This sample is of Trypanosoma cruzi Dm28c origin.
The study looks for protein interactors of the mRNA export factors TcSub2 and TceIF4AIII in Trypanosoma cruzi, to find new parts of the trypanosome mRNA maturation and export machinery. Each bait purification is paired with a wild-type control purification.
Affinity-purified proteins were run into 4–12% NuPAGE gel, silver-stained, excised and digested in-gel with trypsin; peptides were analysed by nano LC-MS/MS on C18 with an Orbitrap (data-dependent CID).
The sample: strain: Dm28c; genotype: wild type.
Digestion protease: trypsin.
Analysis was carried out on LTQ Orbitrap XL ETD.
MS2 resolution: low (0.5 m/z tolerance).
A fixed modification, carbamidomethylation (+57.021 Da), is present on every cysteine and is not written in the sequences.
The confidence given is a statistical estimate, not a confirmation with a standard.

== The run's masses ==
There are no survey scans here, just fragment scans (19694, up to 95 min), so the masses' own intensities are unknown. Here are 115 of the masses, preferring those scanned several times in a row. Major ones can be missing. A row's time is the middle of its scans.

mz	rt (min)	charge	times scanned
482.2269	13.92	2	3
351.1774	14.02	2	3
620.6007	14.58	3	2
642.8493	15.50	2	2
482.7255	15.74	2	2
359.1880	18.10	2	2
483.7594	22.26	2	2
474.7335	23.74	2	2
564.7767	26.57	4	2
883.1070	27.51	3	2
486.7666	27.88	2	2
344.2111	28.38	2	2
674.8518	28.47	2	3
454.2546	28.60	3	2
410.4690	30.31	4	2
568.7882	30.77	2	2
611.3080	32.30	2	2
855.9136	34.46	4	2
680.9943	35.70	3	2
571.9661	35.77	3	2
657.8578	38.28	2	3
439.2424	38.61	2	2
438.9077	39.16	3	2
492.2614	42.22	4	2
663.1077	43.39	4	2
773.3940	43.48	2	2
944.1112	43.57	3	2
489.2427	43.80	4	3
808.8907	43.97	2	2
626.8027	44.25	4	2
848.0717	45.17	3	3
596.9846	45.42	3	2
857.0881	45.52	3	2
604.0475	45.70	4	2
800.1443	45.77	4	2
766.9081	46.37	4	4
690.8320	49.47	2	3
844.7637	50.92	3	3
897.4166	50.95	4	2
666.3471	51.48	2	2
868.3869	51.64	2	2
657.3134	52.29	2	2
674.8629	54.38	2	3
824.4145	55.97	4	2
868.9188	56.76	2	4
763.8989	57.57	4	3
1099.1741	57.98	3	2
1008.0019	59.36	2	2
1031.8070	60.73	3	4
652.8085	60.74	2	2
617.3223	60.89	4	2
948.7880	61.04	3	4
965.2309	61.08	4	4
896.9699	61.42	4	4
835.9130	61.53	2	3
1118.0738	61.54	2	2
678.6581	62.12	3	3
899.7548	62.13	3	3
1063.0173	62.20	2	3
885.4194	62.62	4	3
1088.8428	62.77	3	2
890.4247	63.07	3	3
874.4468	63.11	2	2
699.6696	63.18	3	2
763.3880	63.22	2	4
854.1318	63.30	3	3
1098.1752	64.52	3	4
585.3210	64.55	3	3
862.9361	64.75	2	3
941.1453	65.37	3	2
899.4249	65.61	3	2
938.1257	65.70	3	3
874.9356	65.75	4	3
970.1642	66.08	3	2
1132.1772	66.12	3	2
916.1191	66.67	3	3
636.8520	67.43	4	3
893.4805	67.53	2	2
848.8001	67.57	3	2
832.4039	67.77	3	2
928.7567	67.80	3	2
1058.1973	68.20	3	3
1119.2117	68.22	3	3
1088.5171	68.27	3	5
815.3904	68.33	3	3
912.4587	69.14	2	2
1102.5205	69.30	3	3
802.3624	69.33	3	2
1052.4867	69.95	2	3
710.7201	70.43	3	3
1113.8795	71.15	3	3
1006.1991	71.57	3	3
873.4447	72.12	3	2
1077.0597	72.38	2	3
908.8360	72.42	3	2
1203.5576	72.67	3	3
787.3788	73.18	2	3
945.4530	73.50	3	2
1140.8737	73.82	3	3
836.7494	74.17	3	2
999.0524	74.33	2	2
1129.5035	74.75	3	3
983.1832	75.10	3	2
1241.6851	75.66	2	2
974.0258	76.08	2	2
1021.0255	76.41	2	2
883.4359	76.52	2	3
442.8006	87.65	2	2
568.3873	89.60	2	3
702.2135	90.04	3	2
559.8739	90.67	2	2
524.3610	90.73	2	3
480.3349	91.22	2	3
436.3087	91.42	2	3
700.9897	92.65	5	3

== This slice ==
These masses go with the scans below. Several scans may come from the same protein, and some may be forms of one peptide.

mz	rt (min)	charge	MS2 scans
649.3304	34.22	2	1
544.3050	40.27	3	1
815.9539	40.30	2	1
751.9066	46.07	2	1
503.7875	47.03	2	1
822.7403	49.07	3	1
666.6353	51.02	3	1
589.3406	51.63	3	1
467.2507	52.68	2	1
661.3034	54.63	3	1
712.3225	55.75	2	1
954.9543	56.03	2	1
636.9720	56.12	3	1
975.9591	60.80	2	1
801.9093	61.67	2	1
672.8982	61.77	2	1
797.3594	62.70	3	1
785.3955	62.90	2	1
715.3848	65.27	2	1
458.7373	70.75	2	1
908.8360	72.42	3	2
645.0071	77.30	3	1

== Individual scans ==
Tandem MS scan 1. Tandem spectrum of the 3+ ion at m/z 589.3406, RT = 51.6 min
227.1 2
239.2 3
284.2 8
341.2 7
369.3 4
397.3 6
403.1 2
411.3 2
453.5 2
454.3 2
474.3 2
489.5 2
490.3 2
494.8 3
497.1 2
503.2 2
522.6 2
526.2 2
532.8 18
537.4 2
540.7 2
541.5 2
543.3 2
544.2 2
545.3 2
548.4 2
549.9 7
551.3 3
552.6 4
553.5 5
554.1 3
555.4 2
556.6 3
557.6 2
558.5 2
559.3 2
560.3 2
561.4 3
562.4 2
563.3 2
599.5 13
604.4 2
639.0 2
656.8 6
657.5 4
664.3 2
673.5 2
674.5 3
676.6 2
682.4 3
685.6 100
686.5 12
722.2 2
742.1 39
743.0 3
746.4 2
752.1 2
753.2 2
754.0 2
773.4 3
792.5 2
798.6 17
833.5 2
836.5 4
Best hit: GILLGDVRPVQQPAFR
Match confidence: secure
Source protein: Flagellar Member 3 (C4B63_55g181, A0A2V2V458)
Fragment annotation: 284.2 = b3; 397.3 = b4; 454.3 = b5; 490.3 = y4; 532.8 = y14³⁺; 549.9 = y9²⁺; 551.3 = b6-H2O; 599.5 = y10²⁺; 656.8 = y11²⁺; 685.6 = y12²⁺; 742.1 = y13²⁺; 798.6 = y14²⁺

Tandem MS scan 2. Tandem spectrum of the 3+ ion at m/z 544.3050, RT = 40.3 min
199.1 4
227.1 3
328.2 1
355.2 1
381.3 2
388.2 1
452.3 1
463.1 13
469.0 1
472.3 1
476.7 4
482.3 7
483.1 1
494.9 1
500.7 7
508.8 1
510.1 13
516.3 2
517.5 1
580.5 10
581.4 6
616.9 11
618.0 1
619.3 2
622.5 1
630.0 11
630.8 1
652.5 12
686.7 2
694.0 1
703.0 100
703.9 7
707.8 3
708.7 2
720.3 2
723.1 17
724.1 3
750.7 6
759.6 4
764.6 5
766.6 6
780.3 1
Best hit: LLTAAAEAGLTSEAGKK
Match confidence: probable
Source protein: Thiol-dependent reductase 1 (TCDM_06784, V5DBY4)
Fragment annotation: 199.1 = a2; 227.1 = b2; 463.1 = y15-H2O³⁺; 616.9 = y13²⁺; 652.5 = y14²⁺; 703.0 = y15²⁺; 759.6 = y16²⁺

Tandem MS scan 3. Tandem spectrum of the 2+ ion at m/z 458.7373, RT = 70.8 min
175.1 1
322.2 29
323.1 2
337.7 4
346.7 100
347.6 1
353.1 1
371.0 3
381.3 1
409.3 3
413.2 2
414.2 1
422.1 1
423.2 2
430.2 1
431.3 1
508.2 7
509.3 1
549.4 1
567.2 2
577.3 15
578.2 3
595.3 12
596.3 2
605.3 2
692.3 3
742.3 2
Best hit: [Gln->pyro-Glu]-QLPSWFR
Match confidence: secure
Source protein: Thiol-dependent reductase 1 (TCDM_06784, V5DBY4)
Fragment annotation: 175.1 = y1; 322.2 = y2 or b3; 337.7 = y5-H2O²⁺; 346.7 = y5²⁺; 409.3 = b4; 508.2 = y3; 509.3 = y3 M+1; 567.2 = a5; 577.3 = b5-H2O or y4-H2O; 595.3 = y4 or b5; 692.3 = y5; 742.3 = b6

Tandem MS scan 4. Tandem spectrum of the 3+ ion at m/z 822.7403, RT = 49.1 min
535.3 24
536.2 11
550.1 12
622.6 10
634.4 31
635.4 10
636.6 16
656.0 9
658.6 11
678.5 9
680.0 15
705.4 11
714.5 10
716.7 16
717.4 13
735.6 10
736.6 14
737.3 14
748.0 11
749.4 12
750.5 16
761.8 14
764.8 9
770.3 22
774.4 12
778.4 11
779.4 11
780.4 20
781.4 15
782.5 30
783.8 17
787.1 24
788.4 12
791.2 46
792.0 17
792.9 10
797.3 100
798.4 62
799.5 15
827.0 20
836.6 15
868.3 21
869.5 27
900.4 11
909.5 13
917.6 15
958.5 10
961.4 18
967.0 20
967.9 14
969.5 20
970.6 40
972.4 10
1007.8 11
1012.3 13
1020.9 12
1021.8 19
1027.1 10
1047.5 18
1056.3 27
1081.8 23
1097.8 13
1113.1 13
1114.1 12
Best hit: ELLATGAVQHDYAQTAYVCTVR
Match confidence: probable
Source protein: Monooxygenase (TCDM_01938, V5B825)
Fragment annotation: 535.3 = y4; 536.2 = y4 M+1; 634.4 = y5; 635.4 = y5 M+1; 749.4 = b14²⁺; 779.4 = y6-H2O; 797.3 = y6; 798.4 = y6 M+1; 969.5 = y8

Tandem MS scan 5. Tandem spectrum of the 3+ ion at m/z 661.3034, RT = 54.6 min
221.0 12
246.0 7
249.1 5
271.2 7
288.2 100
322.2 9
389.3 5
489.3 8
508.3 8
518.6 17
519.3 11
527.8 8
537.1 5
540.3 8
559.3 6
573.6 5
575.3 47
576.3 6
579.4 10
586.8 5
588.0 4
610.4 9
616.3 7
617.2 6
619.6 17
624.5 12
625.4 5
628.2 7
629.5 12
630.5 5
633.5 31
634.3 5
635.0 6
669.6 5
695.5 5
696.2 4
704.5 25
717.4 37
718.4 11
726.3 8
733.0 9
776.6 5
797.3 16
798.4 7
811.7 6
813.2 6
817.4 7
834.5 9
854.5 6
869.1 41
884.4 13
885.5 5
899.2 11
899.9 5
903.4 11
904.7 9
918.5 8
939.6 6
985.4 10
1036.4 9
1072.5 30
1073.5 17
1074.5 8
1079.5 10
Best hit: NMNAKEEFDWAAGELEK
Match confidence: secure
Source protein: Thiol-dependent reductase 1 (TCDM_06784, V5DBY4)
Fragment annotation: 246.0 = b2; 288.2 = y5²⁺; 389.3 = y3; 540.3 = b9²⁺; 559.3 = b5; 575.3 = y5; 576.3 = y5 M+1; 633.5 = b10²⁺; 704.5 = b12²⁺; 717.4 = y7; 718.4 = y7 M+1; 733.0 = b13²⁺; 776.6 = y13²⁺; 797.3 = b14²⁺; 817.4 = b7; 869.1 = y15²⁺; 903.4 = y8; 918.5 = b16²⁺; 1079.5 = b9

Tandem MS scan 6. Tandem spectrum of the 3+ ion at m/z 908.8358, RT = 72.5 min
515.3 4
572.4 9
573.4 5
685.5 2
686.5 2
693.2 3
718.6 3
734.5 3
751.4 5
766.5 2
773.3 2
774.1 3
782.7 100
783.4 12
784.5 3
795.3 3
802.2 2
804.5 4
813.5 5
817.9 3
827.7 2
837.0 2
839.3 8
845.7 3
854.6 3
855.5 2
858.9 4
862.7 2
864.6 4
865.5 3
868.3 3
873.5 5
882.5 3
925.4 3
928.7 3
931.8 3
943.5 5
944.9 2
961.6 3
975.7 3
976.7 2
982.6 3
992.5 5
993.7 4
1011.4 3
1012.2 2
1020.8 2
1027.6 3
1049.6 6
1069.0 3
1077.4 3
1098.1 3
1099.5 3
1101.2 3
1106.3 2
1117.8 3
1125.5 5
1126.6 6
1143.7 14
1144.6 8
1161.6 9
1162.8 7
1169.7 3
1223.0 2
Best hit: IVFGSTVASVSLPPQDVVDGALGGAVLR
Match confidence: probable
Source protein: Monooxygenase (TCDM_01938, V5B825)
Fragment annotation: 515.3 = y5; 572.4 = y6; 782.7 = y16²⁺; 813.5 = y9; 839.3 = y17²⁺; 882.5 = y18²⁺; 943.5 = b10-H2O; 961.6 = b10; 1027.6 = y11; 1126.6 = y12; 1143.7 = b12-H2O; 1144.6 = b12-H2O M+1; 1161.6 = b12; 1162.8 = b12 M+1

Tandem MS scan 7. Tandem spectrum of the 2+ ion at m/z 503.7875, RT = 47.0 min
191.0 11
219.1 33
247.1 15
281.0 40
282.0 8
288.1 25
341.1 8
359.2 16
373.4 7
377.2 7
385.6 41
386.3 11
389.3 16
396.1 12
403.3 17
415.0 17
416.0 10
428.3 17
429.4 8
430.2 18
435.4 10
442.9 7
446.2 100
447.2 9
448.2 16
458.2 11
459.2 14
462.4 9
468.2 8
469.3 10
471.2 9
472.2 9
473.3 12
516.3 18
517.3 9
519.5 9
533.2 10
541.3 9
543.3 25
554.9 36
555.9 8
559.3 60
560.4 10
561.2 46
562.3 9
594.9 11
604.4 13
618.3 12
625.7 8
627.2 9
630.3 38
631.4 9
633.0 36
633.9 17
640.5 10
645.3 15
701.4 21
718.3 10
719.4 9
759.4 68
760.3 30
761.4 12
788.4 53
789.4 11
Best hit: AFSAALGTLR
Match confidence: secure
Source protein: Letm1 RBD domain-containing protein (TCDM_04265, V5DI32)
Fragment annotation: 191.0 = a2; 219.1 = b2; 288.1 = y2; 359.2 = b4-H2O; 377.2 = b4; 389.3 = y3; 446.2 = y4; 447.2 = y4 M+1; 448.2 = b5; 468.2 = y9²⁺; 541.3 = y5-H2O; 543.3 = b6-H2O; 559.3 = y5; 560.4 = y5 M+1; 561.2 = b6; 562.3 = b6 M+1; 618.3 = b7; 630.3 = y6; 631.4 = y6 M+1; 701.4 = y7 or b8-H2O; 788.4 = y8; 789.4 = y8 M+1

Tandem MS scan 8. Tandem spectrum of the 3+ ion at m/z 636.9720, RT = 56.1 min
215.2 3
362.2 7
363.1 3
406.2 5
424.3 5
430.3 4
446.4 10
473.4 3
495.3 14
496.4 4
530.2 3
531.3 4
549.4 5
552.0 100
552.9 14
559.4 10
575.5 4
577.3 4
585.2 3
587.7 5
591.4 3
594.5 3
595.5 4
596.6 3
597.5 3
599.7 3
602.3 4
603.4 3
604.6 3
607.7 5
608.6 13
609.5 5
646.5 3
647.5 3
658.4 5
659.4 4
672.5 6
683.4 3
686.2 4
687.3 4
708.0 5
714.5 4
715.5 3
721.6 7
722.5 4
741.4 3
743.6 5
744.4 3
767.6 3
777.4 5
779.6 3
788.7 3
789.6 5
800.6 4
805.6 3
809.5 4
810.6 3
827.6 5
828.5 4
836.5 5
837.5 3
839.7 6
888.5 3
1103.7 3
Best hit: ACTPDLTEGQDLLANYK
Match confidence: secure
Source protein: Thiol-dependent reductase 1 (TCDM_06784, V5DBY4)
Fragment annotation: 424.3 = y3; 430.3 = b4; 495.3 = y4; 496.4 = y4 M+1; 591.4 = y5-NH3; 608.6 = y5; 609.5 = y5 M+1; 658.4 = b6; 721.6 = y6; 722.5 = y6 M+1; 741.4 = b7-H2O; 836.5 = y7; 837.5 = y7 M+1; 839.7 = y15²⁺; 888.5 = b8

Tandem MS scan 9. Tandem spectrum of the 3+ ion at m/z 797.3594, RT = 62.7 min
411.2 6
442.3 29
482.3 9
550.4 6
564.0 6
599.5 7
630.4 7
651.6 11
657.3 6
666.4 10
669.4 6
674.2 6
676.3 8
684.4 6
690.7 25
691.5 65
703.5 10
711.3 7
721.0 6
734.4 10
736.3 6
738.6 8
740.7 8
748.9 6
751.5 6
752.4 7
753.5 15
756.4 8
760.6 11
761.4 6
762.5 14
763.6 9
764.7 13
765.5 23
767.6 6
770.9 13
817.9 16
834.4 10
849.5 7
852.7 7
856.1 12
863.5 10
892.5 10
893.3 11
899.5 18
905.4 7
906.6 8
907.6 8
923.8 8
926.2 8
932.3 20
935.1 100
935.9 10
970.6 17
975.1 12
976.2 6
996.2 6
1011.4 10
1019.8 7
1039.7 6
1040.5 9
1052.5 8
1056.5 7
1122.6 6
Best hit: not identified

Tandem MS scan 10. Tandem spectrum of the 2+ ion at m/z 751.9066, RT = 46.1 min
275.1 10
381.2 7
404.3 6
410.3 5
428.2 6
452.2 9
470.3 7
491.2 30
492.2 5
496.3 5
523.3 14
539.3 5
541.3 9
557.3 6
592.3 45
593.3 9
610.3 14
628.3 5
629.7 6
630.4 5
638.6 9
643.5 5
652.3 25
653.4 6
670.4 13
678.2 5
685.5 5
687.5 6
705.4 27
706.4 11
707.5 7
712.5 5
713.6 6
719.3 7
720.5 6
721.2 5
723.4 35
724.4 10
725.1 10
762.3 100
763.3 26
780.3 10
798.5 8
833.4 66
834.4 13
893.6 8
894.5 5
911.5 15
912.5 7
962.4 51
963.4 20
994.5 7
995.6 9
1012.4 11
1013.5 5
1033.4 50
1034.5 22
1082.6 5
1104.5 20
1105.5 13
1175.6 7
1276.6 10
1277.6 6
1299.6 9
Best hit: LLTAAAEAGLTSEAGK
Match confidence: secure
Source protein: Thiol-dependent reductase 1 (TCDM_06784, V5DBY4)
Fragment annotation: 275.1 = y3; 381.2 = b4-H2O; 404.3 = y4; 452.2 = b5-H2O; 470.3 = b5; 491.2 = y5; 492.2 = y5 M+1; 523.3 = b6-H2O; 541.3 = b6; 592.3 = y6; 593.3 = y6 M+1; 652.3 = b7-H2O; 653.4 = b7-H2O M+1; 670.4 = b7; 705.4 = y7; 706.4 = y7 M+1; 723.4 = b8-H2O; 724.4 = b8-H2O M+1; 762.3 = y8; 763.3 = y8 M+1; 780.3 = b9-H2O; 798.5 = b9; 833.4 = y9; 834.4 = y9 M+1; 893.6 = b10-H2O; 894.5 = b10-H2O M+1; 911.5 = b10; 912.5 = b10 M+1; 962.4 = y10; 963.4 = y10 M+1; 994.5 = b11-H2O; 1012.4 = b11; 1013.5 = b11 M+1; 1033.4 = y11; 1034.5 = y11 M+1; 1104.5 = y12; 1105.5 = y12 M+1; 1175.6 = y13; 1276.6 = y14; 1277.6 = y14 M+1; 1299.6 = b14

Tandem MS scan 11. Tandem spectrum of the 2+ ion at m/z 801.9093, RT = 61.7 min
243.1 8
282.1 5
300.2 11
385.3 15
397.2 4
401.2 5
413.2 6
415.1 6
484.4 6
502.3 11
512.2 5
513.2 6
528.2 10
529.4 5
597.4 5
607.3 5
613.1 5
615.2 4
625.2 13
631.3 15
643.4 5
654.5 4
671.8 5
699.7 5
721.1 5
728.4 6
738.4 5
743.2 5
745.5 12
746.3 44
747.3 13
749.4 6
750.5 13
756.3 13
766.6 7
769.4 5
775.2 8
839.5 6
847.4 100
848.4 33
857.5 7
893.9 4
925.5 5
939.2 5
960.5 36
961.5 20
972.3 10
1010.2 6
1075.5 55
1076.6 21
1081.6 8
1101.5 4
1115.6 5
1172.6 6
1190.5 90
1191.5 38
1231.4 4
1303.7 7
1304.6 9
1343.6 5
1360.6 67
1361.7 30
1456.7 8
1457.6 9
Best hit: LEGLDDLTDEELIK
Match confidence: secure
Source protein: Letm1 RBD domain-containing protein (TCDM_04265, V5DI32)
Fragment annotation: 282.1 = b3-H2O; 300.2 = b3; 385.3 = a4; 413.2 = b4; 502.3 = y4; 528.2 = b5; 615.2 = a6; 625.2 = b6-H2O; 631.3 = y5; 738.4 = b7-H2O; 745.5 = y13²⁺; 746.3 = y6; 747.3 = y6 M+1; 756.3 = b7; 839.5 = b8-H2O; 847.4 = y7; 848.4 = y7 M+1; 857.5 = b8; 960.5 = y8; 961.5 = y8 M+1; 972.3 = b9; 1075.5 = y9; 1076.6 = y9 M+1; 1101.5 = b10; 1172.6 = y10-H2O; 1190.5 = y10; 1191.5 = y10 M+1; 1303.7 = y11; 1360.6 = y12; 1361.7 = y12 M+1; 1456.7 = b13; 1457.6 = b13 M+1

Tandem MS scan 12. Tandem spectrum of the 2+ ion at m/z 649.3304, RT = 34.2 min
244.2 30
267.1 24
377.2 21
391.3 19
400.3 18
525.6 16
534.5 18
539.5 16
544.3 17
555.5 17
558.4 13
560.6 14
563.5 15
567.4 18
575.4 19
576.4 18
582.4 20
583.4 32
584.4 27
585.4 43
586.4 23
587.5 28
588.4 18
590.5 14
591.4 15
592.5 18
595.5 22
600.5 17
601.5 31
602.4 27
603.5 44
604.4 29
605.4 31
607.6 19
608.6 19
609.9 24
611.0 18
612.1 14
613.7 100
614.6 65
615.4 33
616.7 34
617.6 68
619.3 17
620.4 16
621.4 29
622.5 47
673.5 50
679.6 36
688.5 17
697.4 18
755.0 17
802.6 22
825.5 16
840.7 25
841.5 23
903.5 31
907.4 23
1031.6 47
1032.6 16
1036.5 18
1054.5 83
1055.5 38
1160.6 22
Best hit: HEQTNSPLFPK
Match confidence: secure
Source protein: Monooxygenase (TCDM_01938, V5B825)
Fragment annotation: 244.2 = y2; 267.1 = b2; 377.2 = b3-H2O; 391.3 = y3; 601.5 = y5; 688.5 = y6; 697.4 = b6; 903.5 = y8; 907.4 = b8; 1031.6 = y9; 1032.6 = y9 M+1; 1036.5 = b9-H2O; 1054.5 = b9; 1055.5 = b9 M+1; 1160.6 = y10

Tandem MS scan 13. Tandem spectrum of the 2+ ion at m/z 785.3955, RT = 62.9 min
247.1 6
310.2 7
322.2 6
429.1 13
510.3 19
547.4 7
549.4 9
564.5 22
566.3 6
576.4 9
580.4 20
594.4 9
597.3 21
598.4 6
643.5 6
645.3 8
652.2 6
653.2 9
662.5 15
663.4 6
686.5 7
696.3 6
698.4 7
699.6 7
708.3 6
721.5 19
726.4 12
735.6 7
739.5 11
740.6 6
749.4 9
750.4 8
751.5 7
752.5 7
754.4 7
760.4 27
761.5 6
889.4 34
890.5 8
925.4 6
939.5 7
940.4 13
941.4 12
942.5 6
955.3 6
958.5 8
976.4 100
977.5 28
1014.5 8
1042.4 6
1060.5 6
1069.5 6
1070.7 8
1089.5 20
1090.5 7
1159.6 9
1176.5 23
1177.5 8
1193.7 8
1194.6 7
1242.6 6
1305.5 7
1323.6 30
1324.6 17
Best hit: VFFSLSEYSSIYK
Match confidence: secure
Source protein: Thiol-dependent reductase 1 (TCDM_06784, V5DBY4)
Fragment annotation: 247.1 = b2; 310.2 = y2; 510.3 = y4; 566.3 = a5; 576.4 = b5-H2O; 594.4 = b5; 597.3 = y5; 598.4 = y5 M+1; 662.5 = y11²⁺; 760.4 = y6; 761.5 = y6 M+1; 889.4 = y7; 890.5 = y7 M+1; 958.5 = y8-H2O; 976.4 = y8; 977.5 = y8 M+1; 1042.4 = b9-H2O; 1060.5 = b9; 1089.5 = y9; 1090.5 = y9 M+1; 1159.6 = y10-NH3; 1176.5 = y10; 1177.5 = y10 M+1; 1242.6 = b11-H2O; 1305.5 = y11-H2O; 1323.6 = y11; 1324.6 = y11 M+1

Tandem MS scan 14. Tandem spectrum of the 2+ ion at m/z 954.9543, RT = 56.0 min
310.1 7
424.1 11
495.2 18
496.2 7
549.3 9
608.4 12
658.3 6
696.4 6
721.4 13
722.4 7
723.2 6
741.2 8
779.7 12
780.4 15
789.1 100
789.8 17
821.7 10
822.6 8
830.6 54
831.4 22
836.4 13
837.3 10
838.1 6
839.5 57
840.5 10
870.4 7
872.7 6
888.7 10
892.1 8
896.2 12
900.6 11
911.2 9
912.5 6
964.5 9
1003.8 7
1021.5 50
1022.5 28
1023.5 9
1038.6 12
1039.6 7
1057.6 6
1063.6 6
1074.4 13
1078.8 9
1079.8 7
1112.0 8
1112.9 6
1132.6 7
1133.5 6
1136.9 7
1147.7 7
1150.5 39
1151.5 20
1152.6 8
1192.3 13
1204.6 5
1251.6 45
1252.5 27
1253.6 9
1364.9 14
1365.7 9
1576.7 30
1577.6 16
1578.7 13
The same neutral mass as scan 8, in a different charge state and at about the same time. Shared peaks include scan 8's b6, y3, y4, y5, y6, y7 and y15²⁺.
Best hit: ACTPDLTEGQDLLANYK
Match confidence: secure
Source protein: Thiol-dependent reductase 1 (TCDM_06784, V5DBY4)
Fragment annotation: 310.1 = y2; 424.1 = y3; 495.2 = y4; 496.2 = y4 M+1; 608.4 = y5; 658.3 = b6; 721.4 = y6; 722.4 = y6 M+1; 741.2 = b7-H2O; 789.1 = y14²⁺; 830.6 = y15-H2O²⁺; 836.4 = y7; 839.5 = y15²⁺; 870.4 = b8-H2O; 964.5 = y8; 1021.5 = y9; 1022.5 = y9 M+1; 1132.6 = y10-H2O; 1150.5 = y10; 1151.5 = y10 M+1; 1251.6 = y11; 1252.5 = y11 M+1; 1576.7 = y14; 1577.6 = y14 M+1

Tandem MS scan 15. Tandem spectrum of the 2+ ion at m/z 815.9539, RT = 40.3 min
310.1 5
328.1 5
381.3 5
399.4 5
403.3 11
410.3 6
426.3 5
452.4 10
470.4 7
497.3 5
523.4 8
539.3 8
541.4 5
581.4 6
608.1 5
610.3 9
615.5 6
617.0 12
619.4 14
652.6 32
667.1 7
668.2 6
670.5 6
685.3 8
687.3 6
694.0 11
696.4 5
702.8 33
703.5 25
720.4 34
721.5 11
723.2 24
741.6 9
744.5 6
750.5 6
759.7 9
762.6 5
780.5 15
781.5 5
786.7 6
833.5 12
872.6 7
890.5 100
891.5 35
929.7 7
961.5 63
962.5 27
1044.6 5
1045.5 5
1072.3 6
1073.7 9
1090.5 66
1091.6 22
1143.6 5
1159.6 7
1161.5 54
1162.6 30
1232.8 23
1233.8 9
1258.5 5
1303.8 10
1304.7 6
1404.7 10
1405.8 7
The same neutral mass as scan 2, in a different charge state and at about the same time. The peaks in common include that scan's y13²⁺, y14²⁺, y15²⁺ and y16²⁺.
Best hit: LLTAAAEAGLTSEAGKK
Match confidence: secure
Source protein: Thiol-dependent reductase 1 (TCDM_06784, V5DBY4)
Fragment annotation: 310.1 = b3-H2O; 328.1 = b3; 381.3 = b4-H2O; 399.4 = b4; 403.3 = y4; 452.4 = b5-H2O; 470.4 = b5; 523.4 = b6-H2O; 541.4 = b6; 581.4 = y12²⁺; 617.0 = y13²⁺; 619.4 = y6; 652.6 = y14²⁺; 670.5 = b7; 694.0 = y15-H2O²⁺; 702.8 = y15²⁺; 720.4 = y7; 721.5 = y7 M+1; 741.6 = b8; 759.7 = y16²⁺; 780.5 = b9-H2O; 833.5 = y8; 872.6 = y9-H2O; 890.5 = y9; 891.5 = y9 M+1; 961.5 = y10; 962.5 = y10 M+1; 1090.5 = y11; 1091.6 = y11 M+1; 1143.6 = y12-H2O; 1161.5 = y12; 1162.6 = y12 M+1; 1232.8 = y13; 1233.8 = y13 M+1; 1303.8 = y14; 1304.7 = y14 M+1; 1404.7 = y15; 1405.8 = y15 M+1

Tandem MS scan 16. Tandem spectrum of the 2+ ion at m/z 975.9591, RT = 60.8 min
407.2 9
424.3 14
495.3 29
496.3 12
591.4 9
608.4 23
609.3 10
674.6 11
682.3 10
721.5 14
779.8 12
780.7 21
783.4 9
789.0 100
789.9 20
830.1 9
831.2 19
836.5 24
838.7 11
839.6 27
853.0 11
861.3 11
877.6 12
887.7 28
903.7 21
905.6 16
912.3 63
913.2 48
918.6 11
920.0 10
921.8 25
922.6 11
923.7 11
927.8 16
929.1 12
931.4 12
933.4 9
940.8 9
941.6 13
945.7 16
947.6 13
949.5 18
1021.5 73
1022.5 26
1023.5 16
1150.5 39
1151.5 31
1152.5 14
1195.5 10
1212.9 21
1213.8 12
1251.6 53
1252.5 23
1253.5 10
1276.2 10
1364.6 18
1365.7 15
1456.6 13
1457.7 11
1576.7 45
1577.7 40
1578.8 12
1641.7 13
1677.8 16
Against scan 8, this peptide measures about 42.01 Da heavier. Recurring here: that scan's y3, y4, y5, y6, y7 and y15²⁺.
Best hit: [Acetyl]-ACTPDLTEGQDLLANYK
Match confidence: uncertain
Source protein: Thiol-dependent reductase 1 (TCDM_06784, V5DBY4), if the peptide is right
Fragment annotation: 407.2 = y3-NH3; 424.3 = y3; 495.3 = y4; 496.3 = y4 M+1; 591.4 = y5-NH3; 608.4 = y5; 609.3 = y5 M+1; 682.3 = b6-H2O; 721.5 = y6; 783.4 = b7-H2O; 789.0 = y14²⁺; 836.5 = y7; 839.6 = y15²⁺; 912.3 = b8-H2O; 913.2 = b8-H2O M+1; 1021.5 = y9; 1022.5 = y9 M+1; 1150.5 = y10; 1151.5 = y10 M+1; 1251.6 = y11; 1252.5 = y11 M+1; 1364.6 = y12; 1365.7 = y12 M+1; 1456.6 = b13; 1457.7 = b13 M+1; 1576.7 = y14; 1577.7 = y14 M+1; 1641.7 = b15; 1677.8 = y15

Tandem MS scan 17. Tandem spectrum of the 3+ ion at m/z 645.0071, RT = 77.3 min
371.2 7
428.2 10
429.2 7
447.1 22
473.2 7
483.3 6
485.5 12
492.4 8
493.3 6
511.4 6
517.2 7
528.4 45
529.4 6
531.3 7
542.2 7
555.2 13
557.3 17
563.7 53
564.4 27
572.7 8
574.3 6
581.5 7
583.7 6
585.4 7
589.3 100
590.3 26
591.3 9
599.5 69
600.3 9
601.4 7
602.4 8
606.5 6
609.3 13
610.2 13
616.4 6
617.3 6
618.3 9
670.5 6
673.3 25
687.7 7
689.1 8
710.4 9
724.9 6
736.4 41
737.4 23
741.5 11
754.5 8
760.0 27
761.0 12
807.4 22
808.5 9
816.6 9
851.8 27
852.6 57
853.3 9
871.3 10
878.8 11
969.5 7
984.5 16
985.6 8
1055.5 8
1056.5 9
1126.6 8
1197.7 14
Best hit: AVLEEEEALAAAFPFLGR
Match confidence: secure
Source protein: Flagellar Member 3 (C4B63_55g181, A0A2V2V458)
Fragment annotation: 492.4 = y4; 528.4 = b10²⁺; 542.2 = b5; 563.7 = b11²⁺; 589.3 = y5; 590.3 = y5 M+1; 599.5 = b12²⁺; 673.3 = b13²⁺; 736.4 = y6; 737.4 = y6 M+1; 807.4 = y7; 808.5 = y7 M+1; 816.6 = y15-H2O²⁺; 851.8 = b16²⁺; 871.3 = b8 or b17-H2O²⁺; 984.5 = b9; 985.6 = b9 M+1; 1055.5 = b10; 1126.6 = b11; 1197.7 = b12

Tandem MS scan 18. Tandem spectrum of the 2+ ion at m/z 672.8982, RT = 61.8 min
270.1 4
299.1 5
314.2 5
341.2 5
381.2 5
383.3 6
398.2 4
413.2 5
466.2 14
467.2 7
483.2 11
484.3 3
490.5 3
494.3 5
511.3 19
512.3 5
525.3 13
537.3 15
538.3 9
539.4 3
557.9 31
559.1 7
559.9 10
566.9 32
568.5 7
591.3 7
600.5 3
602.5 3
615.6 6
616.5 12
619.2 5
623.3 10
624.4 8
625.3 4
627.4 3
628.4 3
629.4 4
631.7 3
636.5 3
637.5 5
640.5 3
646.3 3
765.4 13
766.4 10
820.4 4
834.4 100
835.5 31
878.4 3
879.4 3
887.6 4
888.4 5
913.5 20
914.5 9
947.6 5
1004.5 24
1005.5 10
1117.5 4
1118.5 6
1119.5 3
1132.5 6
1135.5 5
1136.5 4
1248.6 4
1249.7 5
Best hit: VLQGLPLVSSFGK
Match confidence: secure
Source protein: Monooxygenase (TCDM_01938, V5B825)
Fragment annotation: 341.2 = b3; 381.2 = b4-NH3; 398.2 = b4; 483.2 = a5; 494.3 = b5-NH3; 511.3 = b5; 512.3 = b5 M+1; 525.3 = y5; 557.9 = y11-H2O²⁺; 566.9 = y11²⁺; 591.3 = b6-NH3; 623.3 = y12²⁺; 820.4 = b8; 834.4 = y8; 835.5 = y8 M+1; 947.6 = y9; 1004.5 = y10; 1005.5 = y10 M+1

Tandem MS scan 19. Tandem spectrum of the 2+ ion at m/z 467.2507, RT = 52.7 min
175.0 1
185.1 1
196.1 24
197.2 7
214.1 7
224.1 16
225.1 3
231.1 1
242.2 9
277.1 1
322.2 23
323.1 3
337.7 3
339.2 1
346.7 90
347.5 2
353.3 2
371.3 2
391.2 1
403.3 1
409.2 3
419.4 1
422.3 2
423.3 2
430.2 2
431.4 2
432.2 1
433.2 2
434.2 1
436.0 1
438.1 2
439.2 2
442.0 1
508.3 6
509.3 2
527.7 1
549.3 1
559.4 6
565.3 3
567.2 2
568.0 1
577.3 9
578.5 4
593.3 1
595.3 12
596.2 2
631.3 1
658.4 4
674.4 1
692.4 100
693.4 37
Compared with scan 3, this peptide measures about 17.03 Da heavier. Recurring here: that scan's y3, y5 and y5²⁺.
Best hit: QLPSWFR
Match confidence: secure
Source protein: Thiol-dependent reductase 1 (TCDM_06784, V5DBY4)
Fragment annotation: 214.1 = a2; 224.1 = b2-H2O; 242.2 = b2; 322.2 = y2 or b3-NH3; 337.7 = y5-H2O²⁺; 346.7 = y5²⁺; 409.2 = b4-NH3; 508.3 = y3; 509.3 = y3 M+1; 577.3 = y4-H2O; 595.3 = y4; 596.2 = y4 M+1; 692.4 = y5; 693.4 = y5 M+1

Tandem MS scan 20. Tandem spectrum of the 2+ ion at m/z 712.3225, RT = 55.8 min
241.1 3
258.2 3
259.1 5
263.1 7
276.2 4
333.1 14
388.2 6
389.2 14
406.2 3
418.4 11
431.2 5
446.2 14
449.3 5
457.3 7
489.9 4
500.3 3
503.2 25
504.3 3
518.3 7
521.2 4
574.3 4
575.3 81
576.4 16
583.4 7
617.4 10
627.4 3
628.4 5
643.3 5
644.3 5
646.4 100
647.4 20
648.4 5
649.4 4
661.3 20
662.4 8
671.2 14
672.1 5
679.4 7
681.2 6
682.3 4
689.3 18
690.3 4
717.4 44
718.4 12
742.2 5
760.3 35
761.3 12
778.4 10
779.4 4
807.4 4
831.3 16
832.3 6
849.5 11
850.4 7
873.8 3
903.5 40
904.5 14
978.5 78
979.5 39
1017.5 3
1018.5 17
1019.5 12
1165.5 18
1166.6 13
Compared with scan 5, this peptide measures about 558.26 Da lighter. The peaks in common include that scan's y3, y5, y7 and y8. Moved by the same mass: that scan's b9 to 521.2 (b4 here).
Best hit: EEFDWAAGELEK
Match confidence: secure
Source protein: Thiol-dependent reductase 1 (TCDM_06784, V5DBY4)
Fragment annotation: 241.1 = b2-H2O; 258.2 = y2-H2O; 276.2 = y2; 388.2 = b3-H2O; 389.2 = y3; 406.2 = b3; 500.3 = y4-H2O; 503.2 = b4-H2O; 504.3 = b4-H2O M+1; 518.3 = y4; 521.2 = b4; 575.3 = y5; 576.4 = y5 M+1; 583.4 = y10²⁺; 628.4 = y6-H2O; 646.4 = y6; 647.4 = y6 M+1; 679.4 = a5; 689.3 = b5-H2O; 717.4 = y7; 718.4 = y7 M+1; 760.3 = b6-H2O; 761.3 = b6-H2O M+1; 778.4 = b6; 779.4 = b6 M+1; 831.3 = b7-H2O; 832.3 = b7-H2O M+1; 849.5 = b7; 850.4 = b7 M+1; 903.5 = y8; 904.5 = y8 M+1; 1017.5 = b9-H2O; 1018.5 = y9; 1019.5 = y9 M+1; 1165.5 = y10; 1166.6 = y10 M+1

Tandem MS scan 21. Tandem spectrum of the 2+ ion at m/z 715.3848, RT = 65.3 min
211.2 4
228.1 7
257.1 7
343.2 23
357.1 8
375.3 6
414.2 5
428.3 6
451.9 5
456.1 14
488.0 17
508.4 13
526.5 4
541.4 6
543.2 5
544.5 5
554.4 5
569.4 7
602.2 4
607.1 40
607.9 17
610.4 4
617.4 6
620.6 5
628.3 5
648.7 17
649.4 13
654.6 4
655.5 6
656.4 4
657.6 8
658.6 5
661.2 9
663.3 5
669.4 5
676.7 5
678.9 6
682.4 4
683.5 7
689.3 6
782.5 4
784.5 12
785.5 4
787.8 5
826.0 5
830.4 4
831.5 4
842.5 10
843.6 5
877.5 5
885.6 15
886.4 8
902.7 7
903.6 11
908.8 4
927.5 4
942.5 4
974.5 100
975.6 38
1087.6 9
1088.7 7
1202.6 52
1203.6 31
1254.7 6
Best hit: NIDLPM[Oxidation]LEIDLK
Match confidence: secure
Source protein: Thiol-dependent reductase 1 (TCDM_06784, V5DBY4)
Fragment annotation: 211.2 = b2-NH3; 228.1 = b2; 343.2 = b3; 375.3 = y3; 428.3 = a4; 456.1 = b4; 488.0 = y8²⁺; 617.4 = y5; 649.4 = y11-H2O²⁺; 682.4 = b6-H2O; 877.5 = y7; 942.5 = b8; 974.5 = y8; 975.6 = y8 M+1; 1087.6 = y9; 1088.7 = y9 M+1; 1202.6 = y10; 1203.6 = y10 M+1

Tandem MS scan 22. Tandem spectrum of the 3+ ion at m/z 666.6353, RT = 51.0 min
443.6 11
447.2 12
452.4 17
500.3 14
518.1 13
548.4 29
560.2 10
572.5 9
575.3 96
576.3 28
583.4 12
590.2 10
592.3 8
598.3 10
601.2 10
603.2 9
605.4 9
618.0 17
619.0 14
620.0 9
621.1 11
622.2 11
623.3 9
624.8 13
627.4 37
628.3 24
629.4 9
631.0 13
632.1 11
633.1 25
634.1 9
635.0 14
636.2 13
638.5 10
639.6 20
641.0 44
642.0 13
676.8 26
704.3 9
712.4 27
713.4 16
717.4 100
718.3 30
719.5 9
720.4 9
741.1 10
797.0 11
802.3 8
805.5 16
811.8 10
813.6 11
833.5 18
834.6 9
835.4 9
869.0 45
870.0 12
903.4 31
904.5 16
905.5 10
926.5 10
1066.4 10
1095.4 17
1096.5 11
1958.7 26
Compared with scan 5, the neutral mass is about 16.00 Da heavier. The peaks in common include scan 5's y5, y7, y8 and y15²⁺. Shifted by that mass, divided by the ion's charge: scan 5's b9 to 1095.4, b9²⁺ to 548.4, b13²⁺ to 741.1, b14²⁺ to 805.5, b16²⁺ to 926.5.
Best hit: NM[Oxidation]NAKEEFDWAAGELEK
Match confidence: secure
Source protein: Thiol-dependent reductase 1 (TCDM_06784, V5DBY4)
Fragment annotation: 447.2 = b4; 452.4 = y8²⁺; 500.3 = y4-H2O; 548.4 = b9²⁺; 575.3 = y5; 576.3 = y5 M+1; 583.4 = y10²⁺; 641.0 = b10²⁺; 676.8 = b11²⁺; 704.3 = b6; 712.4 = b12²⁺ or y12²⁺; 717.4 = y7; 718.3 = y7 M+1; 741.1 = b13²⁺; 805.5 = b14²⁺; 811.8 = y14²⁺; 869.0 = y15²⁺; 903.4 = y8; 904.5 = y8 M+1; 926.5 = b16²⁺; 1095.4 = b9; 1096.5 = b9 M+1

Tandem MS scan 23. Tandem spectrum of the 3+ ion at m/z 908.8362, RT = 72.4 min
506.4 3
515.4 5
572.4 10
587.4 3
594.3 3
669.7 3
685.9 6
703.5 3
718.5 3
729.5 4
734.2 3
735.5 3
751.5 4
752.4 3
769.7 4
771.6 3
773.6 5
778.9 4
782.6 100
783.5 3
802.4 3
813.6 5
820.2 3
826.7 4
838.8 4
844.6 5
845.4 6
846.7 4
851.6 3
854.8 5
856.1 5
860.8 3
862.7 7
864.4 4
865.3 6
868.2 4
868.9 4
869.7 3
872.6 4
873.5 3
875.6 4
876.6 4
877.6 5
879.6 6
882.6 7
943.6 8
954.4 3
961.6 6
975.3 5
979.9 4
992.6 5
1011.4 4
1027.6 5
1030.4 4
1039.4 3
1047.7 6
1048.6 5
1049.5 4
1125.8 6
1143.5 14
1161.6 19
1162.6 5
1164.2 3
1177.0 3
Same precursor as scan 6 and at about the same time. Shared peaks include that scan's b10, b12, y5, y6, y9 and y16²⁺.
Best hit: IVFGSTVASVSLPPQDVVDGALGGAVLR
Match confidence: probable
Source protein: Monooxygenase (TCDM_01938, V5B825)
Fragment annotation: 515.4 = y5; 572.4 = y6; 587.4 = b6-H2O; 782.6 = y16²⁺; 813.6 = y9; 943.6 = b10-H2O; 961.6 = b10; 1161.6 = b12; 1162.6 = b12 M+1

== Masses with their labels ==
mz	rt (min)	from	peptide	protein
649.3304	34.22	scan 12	HEQTNSPLFPK	Monooxygenase (V5B825)
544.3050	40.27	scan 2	LLTAAAEAGLTSEAGKK	Thiol-dependent reductase 1 (V5DBY4)
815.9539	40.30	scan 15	LLTAAAEAGLTSEAGKK	Thiol-dependent reductase 1 (V5DBY4)
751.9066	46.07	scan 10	LLTAAAEAGLTSEAGK	Thiol-dependent reductase 1 (V5DBY4)
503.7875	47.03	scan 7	AFSAALGTLR	Letm1 RBD domain-containing protein (V5DI32)
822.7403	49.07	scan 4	ELLATGAVQHDYAQTAYVCTVR	Monooxygenase (V5B825)
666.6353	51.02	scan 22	NM[Oxidation]NAKEEFDWAAGELEK	Thiol-dependent reductase 1 (V5DBY4)
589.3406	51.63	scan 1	GILLGDVRPVQQPAFR	Flagellar Member 3 (A0A2V2V458)
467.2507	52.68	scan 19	QLPSWFR	Thiol-dependent reductase 1 (V5DBY4)
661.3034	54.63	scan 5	NMNAKEEFDWAAGELEK	Thiol-dependent reductase 1 (V5DBY4)
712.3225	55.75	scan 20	EEFDWAAGELEK	Thiol-dependent reductase 1 (V5DBY4)
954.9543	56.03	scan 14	ACTPDLTEGQDLLANYK	Thiol-dependent reductase 1 (V5DBY4)
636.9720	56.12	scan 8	ACTPDLTEGQDLLANYK	Thiol-dependent reductase 1 (V5DBY4)
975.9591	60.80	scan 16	[Acetyl]-ACTPDLTEGQDLLANYK (uncertain)	Thiol-dependent reductase 1 (V5DBY4), if the peptide is right
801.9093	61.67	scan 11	LEGLDDLTDEELIK	Letm1 RBD domain-containing protein (V5DI32)
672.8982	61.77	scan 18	VLQGLPLVSSFGK	Monooxygenase (V5B825)
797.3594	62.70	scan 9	unknown	-
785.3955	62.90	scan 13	VFFSLSEYSSIYK	Thiol-dependent reductase 1 (V5DBY4)
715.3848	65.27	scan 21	NIDLPM[Oxidation]LEIDLK	Thiol-dependent reductase 1 (V5DBY4)
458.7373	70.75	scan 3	[Gln->pyro-Glu]-QLPSWFR	Thiol-dependent reductase 1 (V5DBY4)
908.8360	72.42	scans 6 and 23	IVFGSTVASVSLPPQDVVDGALGGAVLR	Monooxygenase (V5B825)
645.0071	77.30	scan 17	AVLEEEEALAAAFPFLGR	Flagellar Member 3 (A0A2V2V458)

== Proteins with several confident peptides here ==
- Scans 1 and 17: 2 peptides of Flagellar Member 3 (C4B63_55g181, A0A2V2V458). These scans cover residues 88-105 and 188-203 of its 1325 residues.
- Scans 2, 3, 5, 8, 10, 13, 14, 15, 19, 20, 21 and 22: 8 peptides of Thiol-dependent reductase 1 (TCDM_06784, V5DBY4). These scans cover residues 250-268, 342-358 and 392-438 of its 445 residues. Scan 16 may belong here too.
- Scans 4, 6, 12, 18 and 23: 4 peptides of Monooxygenase (TCDM_01938, V5B825). These scans cover residues 121-131, 197-224, 249-270 and 464-476 of its 499 residues.
- Scans 7 and 11: 2 peptides of Letm1 RBD domain-containing protein (TCDM_04265, V5DI32). These scans cover residues 123-132 and 240-253 of its 479 residues.